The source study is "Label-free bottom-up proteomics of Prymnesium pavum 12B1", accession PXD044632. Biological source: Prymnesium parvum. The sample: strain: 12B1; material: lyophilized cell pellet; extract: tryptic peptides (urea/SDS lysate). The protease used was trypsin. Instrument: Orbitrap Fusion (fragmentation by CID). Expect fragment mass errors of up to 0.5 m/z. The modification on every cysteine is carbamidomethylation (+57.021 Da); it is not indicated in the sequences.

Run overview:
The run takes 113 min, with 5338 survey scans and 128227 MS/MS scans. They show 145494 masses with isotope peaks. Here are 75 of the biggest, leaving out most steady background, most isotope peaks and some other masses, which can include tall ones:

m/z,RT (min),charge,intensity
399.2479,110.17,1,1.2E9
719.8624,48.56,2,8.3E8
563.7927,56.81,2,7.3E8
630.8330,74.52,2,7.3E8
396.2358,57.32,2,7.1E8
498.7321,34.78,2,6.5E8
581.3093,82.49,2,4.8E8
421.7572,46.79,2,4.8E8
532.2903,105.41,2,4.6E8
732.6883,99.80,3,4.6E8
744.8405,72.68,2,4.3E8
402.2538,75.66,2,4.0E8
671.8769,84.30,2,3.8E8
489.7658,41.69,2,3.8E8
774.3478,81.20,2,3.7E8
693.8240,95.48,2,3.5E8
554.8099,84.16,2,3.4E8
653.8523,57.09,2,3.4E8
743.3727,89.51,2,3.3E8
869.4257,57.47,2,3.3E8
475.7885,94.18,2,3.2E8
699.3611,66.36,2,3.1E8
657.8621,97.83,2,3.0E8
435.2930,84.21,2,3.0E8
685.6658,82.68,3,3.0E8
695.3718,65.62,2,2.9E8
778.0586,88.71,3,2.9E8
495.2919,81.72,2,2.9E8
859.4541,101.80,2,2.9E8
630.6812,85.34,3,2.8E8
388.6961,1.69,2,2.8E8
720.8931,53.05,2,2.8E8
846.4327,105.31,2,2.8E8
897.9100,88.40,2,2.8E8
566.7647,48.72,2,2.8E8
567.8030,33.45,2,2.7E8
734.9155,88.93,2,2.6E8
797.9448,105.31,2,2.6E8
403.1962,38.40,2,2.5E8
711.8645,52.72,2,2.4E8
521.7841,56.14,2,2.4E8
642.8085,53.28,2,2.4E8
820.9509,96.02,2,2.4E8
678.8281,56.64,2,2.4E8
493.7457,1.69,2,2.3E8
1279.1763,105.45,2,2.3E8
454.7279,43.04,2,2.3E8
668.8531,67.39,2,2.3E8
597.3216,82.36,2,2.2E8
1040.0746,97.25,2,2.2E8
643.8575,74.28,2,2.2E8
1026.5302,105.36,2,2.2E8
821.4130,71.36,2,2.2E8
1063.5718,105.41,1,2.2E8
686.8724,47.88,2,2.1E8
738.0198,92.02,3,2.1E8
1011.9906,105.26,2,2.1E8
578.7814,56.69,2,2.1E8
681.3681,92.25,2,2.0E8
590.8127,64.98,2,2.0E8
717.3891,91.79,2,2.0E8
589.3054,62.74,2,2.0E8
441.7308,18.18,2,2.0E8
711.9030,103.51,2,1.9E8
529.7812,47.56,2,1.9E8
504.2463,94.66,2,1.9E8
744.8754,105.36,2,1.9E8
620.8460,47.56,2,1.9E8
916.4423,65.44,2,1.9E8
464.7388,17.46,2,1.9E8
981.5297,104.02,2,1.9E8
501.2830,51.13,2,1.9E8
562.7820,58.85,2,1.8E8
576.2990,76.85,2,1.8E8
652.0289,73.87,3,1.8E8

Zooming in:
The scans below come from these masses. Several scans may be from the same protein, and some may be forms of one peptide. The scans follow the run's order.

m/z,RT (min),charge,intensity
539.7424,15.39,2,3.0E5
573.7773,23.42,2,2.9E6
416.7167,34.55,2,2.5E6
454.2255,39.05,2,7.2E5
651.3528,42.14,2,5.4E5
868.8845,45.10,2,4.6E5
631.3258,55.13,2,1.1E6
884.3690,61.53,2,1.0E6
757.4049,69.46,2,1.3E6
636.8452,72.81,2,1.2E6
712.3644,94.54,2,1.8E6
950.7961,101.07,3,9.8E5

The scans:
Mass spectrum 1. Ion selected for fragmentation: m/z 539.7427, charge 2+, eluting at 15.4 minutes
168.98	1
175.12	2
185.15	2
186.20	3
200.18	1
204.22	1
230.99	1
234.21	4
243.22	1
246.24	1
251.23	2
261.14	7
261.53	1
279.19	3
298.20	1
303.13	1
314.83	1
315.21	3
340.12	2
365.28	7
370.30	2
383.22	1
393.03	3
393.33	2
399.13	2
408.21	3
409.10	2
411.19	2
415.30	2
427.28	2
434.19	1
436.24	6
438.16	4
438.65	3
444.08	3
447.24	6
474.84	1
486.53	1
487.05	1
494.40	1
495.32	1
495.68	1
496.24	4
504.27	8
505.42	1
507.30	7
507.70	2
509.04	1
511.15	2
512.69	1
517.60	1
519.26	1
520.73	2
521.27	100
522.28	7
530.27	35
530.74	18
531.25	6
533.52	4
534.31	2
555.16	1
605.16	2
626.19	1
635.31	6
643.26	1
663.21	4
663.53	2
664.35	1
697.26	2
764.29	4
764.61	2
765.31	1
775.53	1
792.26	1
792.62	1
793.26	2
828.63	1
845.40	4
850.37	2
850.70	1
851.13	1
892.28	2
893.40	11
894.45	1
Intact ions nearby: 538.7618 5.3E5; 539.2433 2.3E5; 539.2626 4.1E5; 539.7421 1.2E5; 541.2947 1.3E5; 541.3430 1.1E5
Candidate sequences:
1) ANEEQAAMSK (0.99)
Protein: E3 ubiquitin protein ligase (AB1Y20_021747, A0AB34JJM7)
Identified fragments: 186.20: b2+, 234.21: y2+, 315.21: b3+, 365.28: y3+, 436.24: y4+, 444.08: b4+, 447.24: y8++, 504.27: y9++, 507.30: y5+, 530.27: p-H2O++, 635.31: y6+, 845.40: b8+, 893.40: y8+, 894.45: y8+ iso1

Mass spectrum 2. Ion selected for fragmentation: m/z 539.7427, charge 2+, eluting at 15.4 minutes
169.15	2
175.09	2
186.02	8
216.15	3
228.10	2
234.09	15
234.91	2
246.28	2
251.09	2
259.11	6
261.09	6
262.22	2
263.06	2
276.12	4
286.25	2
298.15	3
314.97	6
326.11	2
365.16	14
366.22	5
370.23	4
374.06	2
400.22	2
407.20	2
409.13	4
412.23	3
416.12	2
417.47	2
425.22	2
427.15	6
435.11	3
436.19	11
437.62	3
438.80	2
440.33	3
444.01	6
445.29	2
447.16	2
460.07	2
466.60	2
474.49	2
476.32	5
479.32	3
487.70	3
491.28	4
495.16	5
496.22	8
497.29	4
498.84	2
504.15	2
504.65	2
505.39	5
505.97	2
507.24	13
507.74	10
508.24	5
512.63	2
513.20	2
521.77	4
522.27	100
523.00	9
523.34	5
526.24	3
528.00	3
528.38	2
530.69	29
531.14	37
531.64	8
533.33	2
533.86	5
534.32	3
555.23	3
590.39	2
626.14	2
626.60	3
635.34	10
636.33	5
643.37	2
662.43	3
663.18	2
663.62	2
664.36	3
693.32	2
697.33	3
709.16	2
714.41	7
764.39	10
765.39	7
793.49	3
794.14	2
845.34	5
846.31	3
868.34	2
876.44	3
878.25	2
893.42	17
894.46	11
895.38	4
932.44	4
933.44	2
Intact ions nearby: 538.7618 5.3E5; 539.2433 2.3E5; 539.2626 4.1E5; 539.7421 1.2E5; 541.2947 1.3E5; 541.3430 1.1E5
The same precursor as scan 1 and at about the same time. Recurring here: scan 1's b2+, b8+, y2+, y3+, y4+, y5+, y6+ and y8+.
Candidate sequences:
1) ANEEQAAMSK (0.99)
Protein: E3 ubiquitin protein ligase (AB1Y20_021747, A0AB34JJM7)
Identified fragments: 186.02: b2+, 216.15: y2-H2O+, 234.09: y2+, 298.15: b3-NH3+, 365.16: y3+, 366.22: y3+ iso1, 416.12: a4+, 427.15: b4-NH3+, 436.19: y4+, 507.24: y5+, 531.14: p-H2O++, 555.23: b5-NH3+, 635.34: y6+, 636.33: y6+ iso1, 697.33: b7-NH3+, 764.39: y7+, 845.34: b8+, 893.42: y8+, 894.46: y8+ iso1, 932.44: b9+, 933.44: b9+ iso1

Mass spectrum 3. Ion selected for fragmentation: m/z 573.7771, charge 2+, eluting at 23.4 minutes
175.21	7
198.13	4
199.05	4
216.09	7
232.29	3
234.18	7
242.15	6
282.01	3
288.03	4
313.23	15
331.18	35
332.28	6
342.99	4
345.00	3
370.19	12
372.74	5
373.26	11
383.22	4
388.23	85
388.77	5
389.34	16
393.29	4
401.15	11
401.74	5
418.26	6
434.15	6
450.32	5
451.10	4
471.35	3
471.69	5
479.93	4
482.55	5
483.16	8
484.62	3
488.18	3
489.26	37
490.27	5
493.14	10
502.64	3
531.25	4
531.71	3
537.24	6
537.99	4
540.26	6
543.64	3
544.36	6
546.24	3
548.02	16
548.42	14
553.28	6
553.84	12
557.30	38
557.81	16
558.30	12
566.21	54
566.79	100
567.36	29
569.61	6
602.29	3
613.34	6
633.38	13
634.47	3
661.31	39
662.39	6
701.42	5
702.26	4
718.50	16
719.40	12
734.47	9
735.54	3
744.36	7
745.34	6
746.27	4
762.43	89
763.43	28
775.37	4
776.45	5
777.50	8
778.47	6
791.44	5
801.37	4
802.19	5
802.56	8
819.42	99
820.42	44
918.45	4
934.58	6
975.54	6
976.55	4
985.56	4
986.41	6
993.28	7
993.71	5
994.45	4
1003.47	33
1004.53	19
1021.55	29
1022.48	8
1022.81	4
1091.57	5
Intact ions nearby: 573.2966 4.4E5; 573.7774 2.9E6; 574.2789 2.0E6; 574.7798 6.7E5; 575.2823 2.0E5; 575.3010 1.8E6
Candidate sequences: unidentified

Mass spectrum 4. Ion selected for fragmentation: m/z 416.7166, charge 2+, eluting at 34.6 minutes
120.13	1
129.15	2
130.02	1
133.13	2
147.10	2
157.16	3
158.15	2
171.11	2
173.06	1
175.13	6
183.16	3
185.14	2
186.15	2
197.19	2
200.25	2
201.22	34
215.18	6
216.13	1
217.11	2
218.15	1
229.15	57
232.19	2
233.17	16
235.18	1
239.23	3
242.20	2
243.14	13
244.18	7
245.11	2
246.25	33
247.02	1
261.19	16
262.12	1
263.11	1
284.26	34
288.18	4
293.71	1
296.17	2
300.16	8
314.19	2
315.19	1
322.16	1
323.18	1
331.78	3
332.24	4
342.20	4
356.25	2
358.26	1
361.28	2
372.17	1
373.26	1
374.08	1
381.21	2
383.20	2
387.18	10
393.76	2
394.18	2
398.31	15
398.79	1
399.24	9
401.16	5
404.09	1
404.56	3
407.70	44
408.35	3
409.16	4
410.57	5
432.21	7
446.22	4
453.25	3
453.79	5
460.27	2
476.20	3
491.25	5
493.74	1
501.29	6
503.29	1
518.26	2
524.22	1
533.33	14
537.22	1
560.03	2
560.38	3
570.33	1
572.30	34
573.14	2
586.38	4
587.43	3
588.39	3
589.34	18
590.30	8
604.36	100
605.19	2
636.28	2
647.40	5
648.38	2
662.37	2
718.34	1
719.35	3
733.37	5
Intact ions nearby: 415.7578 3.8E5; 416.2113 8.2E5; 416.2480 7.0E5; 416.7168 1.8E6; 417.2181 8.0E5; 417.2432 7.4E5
Candidate sequences:
1) VEATWAR (0.99)
Protein: Thioredoxin domain-containing protein (AB1Y20_006656, A0AB34J1A0)
Identified fragments: 157.16: y1-H2O+, 175.13: y1+, 201.22: a2+, 229.15: b2+, 246.25: y2+, 300.16: b3+, 401.16: b4+, 407.70: p-H2O++, 432.21: y3+, 533.33: y4+, 586.38: y5-H2O+, 604.36: y5+, 605.19: y5+ iso1, 733.37: y6+

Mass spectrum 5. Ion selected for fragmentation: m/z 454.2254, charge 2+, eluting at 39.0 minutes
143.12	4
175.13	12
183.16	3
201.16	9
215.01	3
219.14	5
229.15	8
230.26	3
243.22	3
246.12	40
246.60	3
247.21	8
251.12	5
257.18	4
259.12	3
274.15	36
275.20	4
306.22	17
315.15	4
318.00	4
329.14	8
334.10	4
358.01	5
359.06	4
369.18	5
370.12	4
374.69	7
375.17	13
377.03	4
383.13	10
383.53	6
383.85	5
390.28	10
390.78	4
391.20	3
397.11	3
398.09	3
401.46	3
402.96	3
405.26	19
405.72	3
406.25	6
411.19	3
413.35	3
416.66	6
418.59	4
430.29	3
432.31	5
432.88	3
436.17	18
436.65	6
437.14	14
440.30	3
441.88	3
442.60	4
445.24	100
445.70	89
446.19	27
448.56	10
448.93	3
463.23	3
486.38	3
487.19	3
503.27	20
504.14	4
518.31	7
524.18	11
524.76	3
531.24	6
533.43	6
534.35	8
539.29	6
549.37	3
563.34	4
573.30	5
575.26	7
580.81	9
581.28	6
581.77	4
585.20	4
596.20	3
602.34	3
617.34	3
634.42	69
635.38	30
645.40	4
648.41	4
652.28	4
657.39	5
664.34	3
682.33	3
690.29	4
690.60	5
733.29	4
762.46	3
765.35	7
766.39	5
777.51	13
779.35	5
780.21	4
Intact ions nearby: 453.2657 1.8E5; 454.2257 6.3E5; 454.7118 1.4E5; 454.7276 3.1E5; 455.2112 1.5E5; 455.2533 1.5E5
Candidate sequences:
1) CLTQVMR (0.99)
Protein: Methyltransferase domain-containing protein (AB1Y20_020333, A0AB34JX05)
Identified fragments: 175.13: y1+, 246.12: a2+, 274.15: b2+, 306.22: y2+, 375.17: b3+, 405.26: y3+, 445.24: p-H2O++, 503.27: b4+, 504.14: b4+ iso1, 602.34: b5+, 617.34: y5-NH3+, 634.42: y5+, 635.38: y5+ iso1, 733.29: b6+

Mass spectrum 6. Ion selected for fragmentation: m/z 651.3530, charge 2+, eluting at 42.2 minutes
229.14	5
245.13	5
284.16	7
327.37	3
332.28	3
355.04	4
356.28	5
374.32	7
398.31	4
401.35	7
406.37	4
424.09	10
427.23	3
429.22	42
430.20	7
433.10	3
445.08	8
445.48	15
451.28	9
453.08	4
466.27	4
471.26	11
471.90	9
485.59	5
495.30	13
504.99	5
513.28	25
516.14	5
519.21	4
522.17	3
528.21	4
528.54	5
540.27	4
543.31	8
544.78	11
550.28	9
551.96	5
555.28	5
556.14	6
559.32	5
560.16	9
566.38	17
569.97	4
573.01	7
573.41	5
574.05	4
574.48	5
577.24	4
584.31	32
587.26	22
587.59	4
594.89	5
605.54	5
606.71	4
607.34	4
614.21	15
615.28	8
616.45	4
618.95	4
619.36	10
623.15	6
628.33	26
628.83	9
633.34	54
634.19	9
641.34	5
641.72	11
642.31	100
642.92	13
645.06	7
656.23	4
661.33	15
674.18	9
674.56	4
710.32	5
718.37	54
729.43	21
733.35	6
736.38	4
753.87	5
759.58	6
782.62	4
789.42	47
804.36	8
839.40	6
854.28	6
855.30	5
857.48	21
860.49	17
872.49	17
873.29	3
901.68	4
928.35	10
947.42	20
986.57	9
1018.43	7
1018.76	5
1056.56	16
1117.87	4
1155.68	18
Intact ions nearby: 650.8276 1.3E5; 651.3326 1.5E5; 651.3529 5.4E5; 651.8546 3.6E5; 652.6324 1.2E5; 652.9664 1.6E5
Candidate sequences:
1) IAVASAAGSEAQVK (0.99)
Protein: E3 ubiquitin protein ligase (AB1Y20_021747, A0AB34JJM7)
Identified fragments: 229.14: y2-NH3+, 284.16: b3+, 356.28: y3-H2O+, 374.32: y3+, 495.30: b6-H2O+, 513.28: b6+, 566.38: b7-H2O+, 584.31: b7+, 641.34: b8+, 642.31: p-H2O++, 661.33: y6+, 710.32: b9-H2O+, 718.37: y7+, 789.42: y8+, 839.40: b10-H2O+, 857.48: b10+, 860.49: y9+, 928.35: b11+, 947.42: y10+, 1018.43: y11+, 1056.56: b12+, 1155.68: b13+

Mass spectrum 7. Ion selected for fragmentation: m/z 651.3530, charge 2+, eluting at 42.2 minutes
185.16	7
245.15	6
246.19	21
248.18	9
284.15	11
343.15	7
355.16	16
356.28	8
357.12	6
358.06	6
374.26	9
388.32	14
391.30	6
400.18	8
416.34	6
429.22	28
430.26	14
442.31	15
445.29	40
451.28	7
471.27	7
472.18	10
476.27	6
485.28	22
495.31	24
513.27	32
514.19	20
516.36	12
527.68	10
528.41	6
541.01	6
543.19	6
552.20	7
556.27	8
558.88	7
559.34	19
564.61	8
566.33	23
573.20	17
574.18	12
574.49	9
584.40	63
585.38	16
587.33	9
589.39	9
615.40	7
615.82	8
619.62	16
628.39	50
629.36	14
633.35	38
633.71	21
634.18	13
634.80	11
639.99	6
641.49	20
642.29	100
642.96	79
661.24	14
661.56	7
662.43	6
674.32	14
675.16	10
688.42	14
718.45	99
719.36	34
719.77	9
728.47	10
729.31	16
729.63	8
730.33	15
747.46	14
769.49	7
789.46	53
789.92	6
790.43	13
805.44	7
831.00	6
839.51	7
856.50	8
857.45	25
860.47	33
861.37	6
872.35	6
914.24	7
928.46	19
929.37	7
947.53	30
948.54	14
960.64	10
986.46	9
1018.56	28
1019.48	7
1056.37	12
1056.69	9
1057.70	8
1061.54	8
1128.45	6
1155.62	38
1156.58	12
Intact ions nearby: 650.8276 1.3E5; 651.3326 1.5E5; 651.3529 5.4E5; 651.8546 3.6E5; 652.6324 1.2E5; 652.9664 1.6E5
The same precursor as scan 6 and at about the same time. The peaks in common include scan 6's b13+, y3+, y6+, y7+, y8+, y9+, y10+ and y11+.
Candidate sequences:
1) IAVASAAGSEAQVK (0.99)
Protein: E3 ubiquitin protein ligase (AB1Y20_021747, A0AB34JJM7)
Identified fragments: 185.16: b2+, 246.19: y2+, 284.15: b3+, 355.16: b4+, 374.26: y3+, 442.31: b5+, 445.29: y4+, 485.28: a6+, 495.31: b6-H2O+, 513.27: b6+, 559.34: y12++, 566.33: b7-H2O+, 584.40: b7+, 585.38: b7+ iso1, 641.49: b8+, 642.29: p-H2O++, 661.24: y6+, 718.45: y7+, 719.36: y7+ iso1, 728.47: b9+, 789.46: y8+, 839.51: b10-H2O+, 857.45: b10+, 860.47: y9+, 861.37: y9+ iso1, 928.46: b11+, 929.37: b11+ iso1, 947.53: y10+, 948.54: y10+ iso1, 1018.56: y11+, 1019.48: y11+ iso1, 1056.69: b12+, 1155.62: b13+, 1156.58: b13+ iso1

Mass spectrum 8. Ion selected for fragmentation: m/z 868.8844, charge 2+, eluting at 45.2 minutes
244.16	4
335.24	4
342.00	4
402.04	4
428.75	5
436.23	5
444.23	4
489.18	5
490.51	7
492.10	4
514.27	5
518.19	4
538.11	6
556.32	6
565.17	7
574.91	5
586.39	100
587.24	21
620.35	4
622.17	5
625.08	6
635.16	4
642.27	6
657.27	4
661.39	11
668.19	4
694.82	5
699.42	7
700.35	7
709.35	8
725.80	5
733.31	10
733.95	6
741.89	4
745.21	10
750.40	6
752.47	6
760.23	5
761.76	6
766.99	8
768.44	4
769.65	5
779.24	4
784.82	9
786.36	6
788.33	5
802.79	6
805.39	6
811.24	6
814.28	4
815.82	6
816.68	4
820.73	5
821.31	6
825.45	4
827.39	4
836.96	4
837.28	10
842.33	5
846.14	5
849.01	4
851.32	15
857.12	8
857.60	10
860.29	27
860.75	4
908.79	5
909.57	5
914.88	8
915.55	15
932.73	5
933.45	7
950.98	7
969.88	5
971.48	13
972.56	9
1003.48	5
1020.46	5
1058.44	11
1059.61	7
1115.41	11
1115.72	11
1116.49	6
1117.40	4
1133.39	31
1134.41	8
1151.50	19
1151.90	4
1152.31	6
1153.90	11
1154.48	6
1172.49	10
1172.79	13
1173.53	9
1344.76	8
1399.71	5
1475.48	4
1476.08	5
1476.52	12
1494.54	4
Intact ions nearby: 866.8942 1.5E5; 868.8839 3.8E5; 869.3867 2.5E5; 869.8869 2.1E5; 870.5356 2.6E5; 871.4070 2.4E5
Candidate sequences:
1) YGGDGDGGSGGASLPSSAPK (0.99)
Protein: Nuclear cap-binding protein subunit 2 (AB1Y20_015760, A0AB34K152)
Identified fragments: 244.16: y2+, 489.18: y5+, 565.17: b6+, 586.39: y6+, 587.24: y6+ iso1, 622.17: b7+, 661.39: b8-H2O+, 699.42: y7+, 768.44: y8-H2O+, 786.36: y8+, 805.39: b10-H2O+, 857.60: y9+, 933.45: b12-H2O+, 971.48: y11+, 972.56: y11+ iso1, 1020.46: b13-H2O+, 1058.44: y12+, 1059.61: y12+ iso1, 1115.72: y13+, 1133.39: b14-H2O+, 1134.41: b14-H2O+ iso1, 1151.50: b14+, 1172.79: y14+, 1344.76: y16+

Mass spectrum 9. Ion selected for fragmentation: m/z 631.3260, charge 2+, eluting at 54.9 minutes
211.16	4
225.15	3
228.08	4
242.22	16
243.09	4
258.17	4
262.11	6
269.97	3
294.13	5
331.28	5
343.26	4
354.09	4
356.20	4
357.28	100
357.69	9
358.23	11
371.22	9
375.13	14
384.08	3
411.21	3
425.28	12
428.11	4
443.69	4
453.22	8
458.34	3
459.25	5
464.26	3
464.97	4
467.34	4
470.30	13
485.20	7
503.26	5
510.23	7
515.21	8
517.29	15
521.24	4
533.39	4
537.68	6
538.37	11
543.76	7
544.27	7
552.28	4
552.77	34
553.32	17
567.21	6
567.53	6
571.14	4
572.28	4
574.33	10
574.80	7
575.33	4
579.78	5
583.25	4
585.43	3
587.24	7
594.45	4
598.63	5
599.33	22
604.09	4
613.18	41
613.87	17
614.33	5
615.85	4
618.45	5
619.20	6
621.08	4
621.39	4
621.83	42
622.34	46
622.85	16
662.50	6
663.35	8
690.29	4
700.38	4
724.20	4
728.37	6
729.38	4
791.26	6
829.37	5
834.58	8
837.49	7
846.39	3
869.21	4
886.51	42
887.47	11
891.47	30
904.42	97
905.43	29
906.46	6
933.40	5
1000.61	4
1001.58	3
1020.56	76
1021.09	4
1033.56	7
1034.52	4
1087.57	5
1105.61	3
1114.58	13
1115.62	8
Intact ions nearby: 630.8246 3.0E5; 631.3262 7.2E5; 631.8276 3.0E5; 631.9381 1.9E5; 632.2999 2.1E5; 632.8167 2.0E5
Candidate sequences:
1) IQEGPQALYSR (0.95)
Protein: Methyltransferase domain-containing protein (AB1Y20_020333, A0AB34JX05)
Identified fragments: 225.15: b2-NH3+, 242.22: b2+, 262.11: y2+, 343.26: a3+, 371.22: b3+, 411.21: b4-NH3+, 425.28: y3+, 538.37: y4+, 622.34: p-H2O++, 834.58: y7+, 837.49: b8+, 891.47: y8+, 1000.61: b9+, 1020.56: y9+, 1087.57: b10+

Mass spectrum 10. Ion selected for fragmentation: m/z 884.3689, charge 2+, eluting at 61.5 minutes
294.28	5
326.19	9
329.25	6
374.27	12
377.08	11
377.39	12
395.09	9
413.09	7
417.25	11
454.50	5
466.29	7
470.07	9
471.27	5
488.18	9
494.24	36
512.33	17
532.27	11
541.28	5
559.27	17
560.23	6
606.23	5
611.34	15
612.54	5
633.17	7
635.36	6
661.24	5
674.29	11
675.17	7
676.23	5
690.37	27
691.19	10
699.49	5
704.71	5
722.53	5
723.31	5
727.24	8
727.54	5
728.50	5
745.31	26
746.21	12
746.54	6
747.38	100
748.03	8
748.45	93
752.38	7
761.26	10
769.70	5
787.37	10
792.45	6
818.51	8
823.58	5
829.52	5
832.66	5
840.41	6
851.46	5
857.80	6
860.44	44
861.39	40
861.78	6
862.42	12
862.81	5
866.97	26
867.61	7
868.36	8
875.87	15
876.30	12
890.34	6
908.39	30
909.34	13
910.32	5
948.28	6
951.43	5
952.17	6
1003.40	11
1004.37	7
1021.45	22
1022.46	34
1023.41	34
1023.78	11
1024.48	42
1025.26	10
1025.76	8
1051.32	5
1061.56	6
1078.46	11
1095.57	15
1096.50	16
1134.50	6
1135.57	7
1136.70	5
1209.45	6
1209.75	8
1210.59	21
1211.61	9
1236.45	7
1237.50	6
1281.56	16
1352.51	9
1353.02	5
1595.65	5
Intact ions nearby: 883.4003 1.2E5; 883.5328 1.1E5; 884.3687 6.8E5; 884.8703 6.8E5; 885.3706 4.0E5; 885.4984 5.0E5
Candidate sequences:
1) ADDDAADAYLGGTDGGGAR (0.99)
Protein: Septin-type G domain-containing protein (AB1Y20_023589, A0AB34JH60)
Identified fragments: 374.27: y9++, 417.25: y5+ or b4+, 488.18: b5+, 512.33: y11++, 532.27: y6+, 541.28: b6-H2O+, 559.27: b6+, 560.23: b6+ iso1, 674.29: b7+, 690.37: y8+, 691.19: y8+ iso1, 727.24: b8-H2O+, 745.31: b8+, 746.21: b8+ iso1, 747.38: y9+, 860.44: y10+, 890.34: b9-H2O+, 908.39: b9+, 909.34: b9+ iso1, 1003.40: b10-H2O+, 1004.37: b10-H2O+ iso1, 1021.45: b10+, 1078.46: b11+, 1135.57: b12+, 1136.70: b12+ iso1, 1236.45: b13+, 1237.50: b13+ iso1

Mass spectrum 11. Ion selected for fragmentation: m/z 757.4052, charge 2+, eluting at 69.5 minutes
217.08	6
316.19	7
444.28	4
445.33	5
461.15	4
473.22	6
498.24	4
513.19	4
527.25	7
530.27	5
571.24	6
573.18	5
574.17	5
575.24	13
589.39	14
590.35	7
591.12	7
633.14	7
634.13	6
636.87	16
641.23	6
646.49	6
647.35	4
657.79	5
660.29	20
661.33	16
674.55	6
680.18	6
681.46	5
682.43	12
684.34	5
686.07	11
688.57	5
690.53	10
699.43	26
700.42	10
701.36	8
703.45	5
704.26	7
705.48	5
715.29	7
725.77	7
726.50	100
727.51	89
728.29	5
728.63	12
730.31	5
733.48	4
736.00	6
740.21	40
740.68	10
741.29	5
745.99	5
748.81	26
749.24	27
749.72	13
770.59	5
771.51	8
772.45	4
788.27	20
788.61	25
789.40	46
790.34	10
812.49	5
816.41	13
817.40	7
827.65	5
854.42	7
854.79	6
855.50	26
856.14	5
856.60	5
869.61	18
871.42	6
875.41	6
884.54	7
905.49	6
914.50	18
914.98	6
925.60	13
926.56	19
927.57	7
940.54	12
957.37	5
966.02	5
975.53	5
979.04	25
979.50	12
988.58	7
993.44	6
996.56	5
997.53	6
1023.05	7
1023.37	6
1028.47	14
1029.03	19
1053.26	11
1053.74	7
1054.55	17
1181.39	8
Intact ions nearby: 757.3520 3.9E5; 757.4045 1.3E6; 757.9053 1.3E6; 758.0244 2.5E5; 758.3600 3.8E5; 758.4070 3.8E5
Candidate sequences:
1) LEFAGAAQPGGAAVVR (0.90)
Protein: Septin-type G domain-containing protein (AB1Y20_023589, A0AB34JH60)
Identified fragments: 444.28: y4+, 589.39: b6+, 590.35: b6+ iso1, 660.29: b7+, 726.50: y8+, 748.81: p-H2O++, 770.59: b8-H2O+, 771.51: b8-NH3+, 772.45: b8-NH3+ iso1, 788.61: b8+, 914.50: a10+, 925.60: y10+, 979.50: y11-NH3+, 996.56: y11+

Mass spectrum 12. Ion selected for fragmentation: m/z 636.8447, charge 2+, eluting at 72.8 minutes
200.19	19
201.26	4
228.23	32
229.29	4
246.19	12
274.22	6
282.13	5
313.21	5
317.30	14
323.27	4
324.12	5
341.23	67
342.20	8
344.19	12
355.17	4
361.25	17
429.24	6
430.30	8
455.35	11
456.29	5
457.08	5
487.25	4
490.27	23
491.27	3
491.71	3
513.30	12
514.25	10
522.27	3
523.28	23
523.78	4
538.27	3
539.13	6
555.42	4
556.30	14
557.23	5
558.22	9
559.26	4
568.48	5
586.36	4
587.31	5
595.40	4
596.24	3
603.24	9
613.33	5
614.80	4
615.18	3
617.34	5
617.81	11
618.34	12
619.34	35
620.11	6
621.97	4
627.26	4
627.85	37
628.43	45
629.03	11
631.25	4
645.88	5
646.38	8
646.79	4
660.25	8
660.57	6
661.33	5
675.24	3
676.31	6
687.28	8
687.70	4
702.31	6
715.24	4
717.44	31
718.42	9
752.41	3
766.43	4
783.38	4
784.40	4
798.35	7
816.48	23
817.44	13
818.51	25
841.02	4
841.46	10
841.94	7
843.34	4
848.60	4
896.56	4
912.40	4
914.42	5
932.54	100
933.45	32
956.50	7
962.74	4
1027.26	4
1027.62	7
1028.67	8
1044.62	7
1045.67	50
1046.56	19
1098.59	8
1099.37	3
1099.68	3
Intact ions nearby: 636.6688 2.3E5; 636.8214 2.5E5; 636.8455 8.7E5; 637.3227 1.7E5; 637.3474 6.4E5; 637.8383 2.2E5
Candidate sequences:
1) NLINTGGLESVR (0.99)
Protein: Methyltransferase domain-containing protein (AB1Y20_020333, A0AB34JX05)
Identified fragments: 200.19: a2+, 228.23: b2+, 274.22: y2+, 313.21: a3+, 323.27: b3-H2O+, 341.23: b3+, 344.19: y3-NH3+, 361.25: y3+, 455.35: b4+, 490.27: y4+, 491.27: y4+ iso1, 523.28: y10++, 538.27: b5-H2O+, 556.30: b5+, 557.23: b5+ iso1, 586.36: y5-NH3+, 595.40: b6-H2O+, 613.33: b6+, 627.85: p-H2O++, 717.44: y7+, 718.42: y7+ iso1, 766.43: b8-NH3+, 818.51: y8+, 932.54: y9+, 933.45: y9+ iso1, 1027.62: y10-H2O+, 1045.67: y10+, 1046.56: y10+ iso1, 1098.59: b11+

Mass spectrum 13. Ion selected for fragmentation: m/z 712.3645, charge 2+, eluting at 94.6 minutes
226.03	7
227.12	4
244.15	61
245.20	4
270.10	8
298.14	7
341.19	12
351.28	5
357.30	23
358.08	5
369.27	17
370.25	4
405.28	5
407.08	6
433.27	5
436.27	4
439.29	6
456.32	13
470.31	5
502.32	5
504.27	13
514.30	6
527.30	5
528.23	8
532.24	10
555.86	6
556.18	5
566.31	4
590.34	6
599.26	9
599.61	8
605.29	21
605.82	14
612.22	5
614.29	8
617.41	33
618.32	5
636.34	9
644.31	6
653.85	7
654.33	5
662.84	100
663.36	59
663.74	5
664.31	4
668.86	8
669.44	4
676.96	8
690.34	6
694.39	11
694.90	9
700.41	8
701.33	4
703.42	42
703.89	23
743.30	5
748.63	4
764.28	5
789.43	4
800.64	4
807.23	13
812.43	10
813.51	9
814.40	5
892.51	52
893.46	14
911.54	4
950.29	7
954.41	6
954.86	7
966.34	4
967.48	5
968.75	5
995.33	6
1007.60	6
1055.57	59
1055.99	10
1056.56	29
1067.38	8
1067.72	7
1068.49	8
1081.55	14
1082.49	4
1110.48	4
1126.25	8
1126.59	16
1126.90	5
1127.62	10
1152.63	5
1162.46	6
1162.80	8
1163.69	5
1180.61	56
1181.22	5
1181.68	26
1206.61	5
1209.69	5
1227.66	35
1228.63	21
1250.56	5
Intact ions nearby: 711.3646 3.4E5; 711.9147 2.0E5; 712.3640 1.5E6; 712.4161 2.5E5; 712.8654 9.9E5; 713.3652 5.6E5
Candidate sequences:
1) VPTAYCDFLLPK (0.99)
Protein: Methyltransferase domain-containing protein (AB1Y20_020333, A0AB34JX05)
Identified fragments: 244.15: y2+, 270.10: a3+, 298.14: b3+, 341.19: a4+, 351.28: b4-H2O+, 357.30: y3+, 369.27: b4+, 370.25: b4+ iso1, 470.31: y4+, 504.27: a5+, 514.30: b5-H2O+, 528.23: y8++, 532.24: b5+, 614.29: y10++, 617.41: y5+, 618.32: y5+ iso1, 662.84: y11++, 703.42: p-H2O++, 789.43: b7-H2O+, 807.23: b7+, 892.51: y7+, 893.46: y7+ iso1, 954.41: b8+, 1055.57: y8+, 1067.38: b9+, 1126.59: y9+, 1152.63: a10+, 1180.61: b10+, 1209.69: y10-H2O+, 1227.66: y10+, 1228.63: y10+ iso1

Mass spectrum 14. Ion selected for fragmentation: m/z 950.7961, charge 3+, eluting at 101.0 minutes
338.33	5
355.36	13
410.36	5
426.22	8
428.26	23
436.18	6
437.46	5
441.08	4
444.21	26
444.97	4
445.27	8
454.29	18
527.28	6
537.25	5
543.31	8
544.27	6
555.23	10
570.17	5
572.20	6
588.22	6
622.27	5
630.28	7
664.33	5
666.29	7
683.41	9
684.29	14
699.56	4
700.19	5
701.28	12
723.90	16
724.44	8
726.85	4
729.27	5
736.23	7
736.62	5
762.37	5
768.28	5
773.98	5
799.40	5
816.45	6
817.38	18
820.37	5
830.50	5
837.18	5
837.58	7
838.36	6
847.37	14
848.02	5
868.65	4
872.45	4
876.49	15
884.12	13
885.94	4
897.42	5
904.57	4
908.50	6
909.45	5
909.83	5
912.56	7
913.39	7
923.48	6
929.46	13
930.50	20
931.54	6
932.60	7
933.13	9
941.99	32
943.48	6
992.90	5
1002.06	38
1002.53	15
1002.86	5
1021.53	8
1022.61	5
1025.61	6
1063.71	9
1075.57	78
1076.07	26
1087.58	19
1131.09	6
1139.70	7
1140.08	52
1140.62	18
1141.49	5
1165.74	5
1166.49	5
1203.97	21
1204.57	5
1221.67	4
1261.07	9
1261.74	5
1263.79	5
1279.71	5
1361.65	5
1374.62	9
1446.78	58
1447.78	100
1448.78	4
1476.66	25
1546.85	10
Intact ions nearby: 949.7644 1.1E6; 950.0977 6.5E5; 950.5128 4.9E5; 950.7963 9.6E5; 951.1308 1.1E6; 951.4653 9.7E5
Candidate sequences:
1) ISENQEFVPIGLASYDGLATSDDPRR (0.90)
Protein: Methyltransferase domain-containing protein (AB1Y20_020333, A0AB34JX05)
Identified fragments: 426.22: b4-H2O+, 428.26: y3+, 444.21: b4+, 543.31: y4+, 555.23: b5-NH3+, 572.20: b5+, 683.41: y12++ or b6-H2O+, 684.29: b6-NH3+, 701.28: b6+, 726.85: y13++, 762.37: y14++, 847.37: y16++, 884.12: y24+++, 929.46: b8-H2O+, 930.50: b8-NH3+, 931.54: b8-NH3+ iso1, 1002.06: y19++, 1075.57: y20++, 1087.58: y10+, 1140.08: y21++, 1203.97: y22++, 1261.07: y23++ or b24++

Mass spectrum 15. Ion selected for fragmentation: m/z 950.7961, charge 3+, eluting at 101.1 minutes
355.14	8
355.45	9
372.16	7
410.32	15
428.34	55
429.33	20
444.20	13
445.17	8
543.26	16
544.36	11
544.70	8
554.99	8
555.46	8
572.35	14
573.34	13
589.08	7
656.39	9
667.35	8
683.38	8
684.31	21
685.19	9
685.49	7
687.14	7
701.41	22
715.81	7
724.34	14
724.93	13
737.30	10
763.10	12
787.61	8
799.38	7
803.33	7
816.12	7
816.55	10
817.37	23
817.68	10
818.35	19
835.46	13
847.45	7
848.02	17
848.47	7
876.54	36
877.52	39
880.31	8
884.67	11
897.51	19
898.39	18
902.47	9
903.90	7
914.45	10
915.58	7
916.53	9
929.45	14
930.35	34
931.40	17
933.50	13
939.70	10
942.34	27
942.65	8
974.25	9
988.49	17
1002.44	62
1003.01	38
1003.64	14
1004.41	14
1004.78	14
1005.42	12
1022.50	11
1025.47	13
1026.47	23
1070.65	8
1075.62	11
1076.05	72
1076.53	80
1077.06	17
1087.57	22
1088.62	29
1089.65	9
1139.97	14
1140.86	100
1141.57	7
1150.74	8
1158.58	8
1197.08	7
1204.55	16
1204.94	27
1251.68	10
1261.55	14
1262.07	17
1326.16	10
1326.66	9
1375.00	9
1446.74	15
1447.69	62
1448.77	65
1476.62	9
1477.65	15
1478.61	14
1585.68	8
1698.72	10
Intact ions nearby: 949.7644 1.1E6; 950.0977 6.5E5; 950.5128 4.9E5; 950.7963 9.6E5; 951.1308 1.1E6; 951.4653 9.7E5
The same precursor as scan 14 and at about the same time. Recurring here: that scan's b6+, y3+, y4+, y10+, y16++, y19++, y20++ and y21++.
Candidate sequences:
1) ISENQEFVPIGLASYDGLATSDDPRR (0.90)
Protein: Methyltransferase domain-containing protein (AB1Y20_020333, A0AB34JX05)
Identified fragments: 410.32: y3-H2O+, 428.34: y3+, 429.33: y3+ iso1, 444.20: b4+, 543.26: y4+, 572.35: b5+, 683.38: b6-H2O+ or y12++, 684.31: b6-NH3+, 685.19: b6-NH3+ iso1, 701.41: b6+, 803.33: y22+++, 816.12: b15-H2O++, 847.45: y16++, 903.90: y17++, 929.45: b8-H2O+, 1002.44: y19++, 1003.01: b19++, 1026.47: b9-H2O+, 1070.65: y10-NH3+, 1075.62: y20++, 1087.57: y10+, 1139.97: y21++, 1204.55: y22++, 1261.55: y23++

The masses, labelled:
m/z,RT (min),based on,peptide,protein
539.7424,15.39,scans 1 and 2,ANEEQAAMSK,E3 ubiquitin protein ligase (A0AB34JJM7)
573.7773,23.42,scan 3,unknown,-
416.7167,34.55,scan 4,VEATWAR,Thioredoxin domain-containing protein (A0AB34J1A0)
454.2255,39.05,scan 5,CLTQVMR,Methyltransferase domain-containing protein (A0AB34JX05)
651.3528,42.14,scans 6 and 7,IAVASAAGSEAQVK,E3 ubiquitin protein ligase (A0AB34JJM7)
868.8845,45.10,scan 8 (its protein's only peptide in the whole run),YGGDGDGGSGGASLPSSAPK,Nuclear cap-binding protein subunit 2 (A0AB34K152) (rests on one peptide)
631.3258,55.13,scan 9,IQEGPQALYSR,Methyltransferase domain-containing protein (A0AB34JX05)
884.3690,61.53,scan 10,ADDDAADAYLGGTDGGGAR,Septin-type G domain-containing protein (A0AB34JH60)
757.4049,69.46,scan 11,LEFAGAAQPGGAAVVR,Septin-type G domain-containing protein (A0AB34JH60)
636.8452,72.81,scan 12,NLINTGGLESVR,Methyltransferase domain-containing protein (A0AB34JX05)
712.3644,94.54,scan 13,VPTAYCDFLLPK,Methyltransferase domain-containing protein (A0AB34JX05)
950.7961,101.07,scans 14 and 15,ISENQEFVPIGLASYDGLATSDDPRR,Methyltransferase domain-containing protein (A0AB34JX05)

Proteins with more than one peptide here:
- Scans 1, 2, 6 and 7: 2 peptides of E3 ubiquitin protein ligase (AB1Y20_021747, A0AB34JJM7). These scans cover residues 233-242 and 623-636 of its 735 residues.
- Scans 5, 9, 12, 13, 14 and 15: 5 peptides of Methyltransferase domain-containing protein (AB1Y20_020333, A0AB34JX05). These scans cover residues 46-52, 77-88, 130-155, 195-206 and 251-261 of its 270 residues.
- Scans 10 and 11: 2 peptides of Septin-type G domain-containing protein (AB1Y20_023589, A0AB34JH60). These scans cover residues 259-274 and 343-361 of its 1145 residues.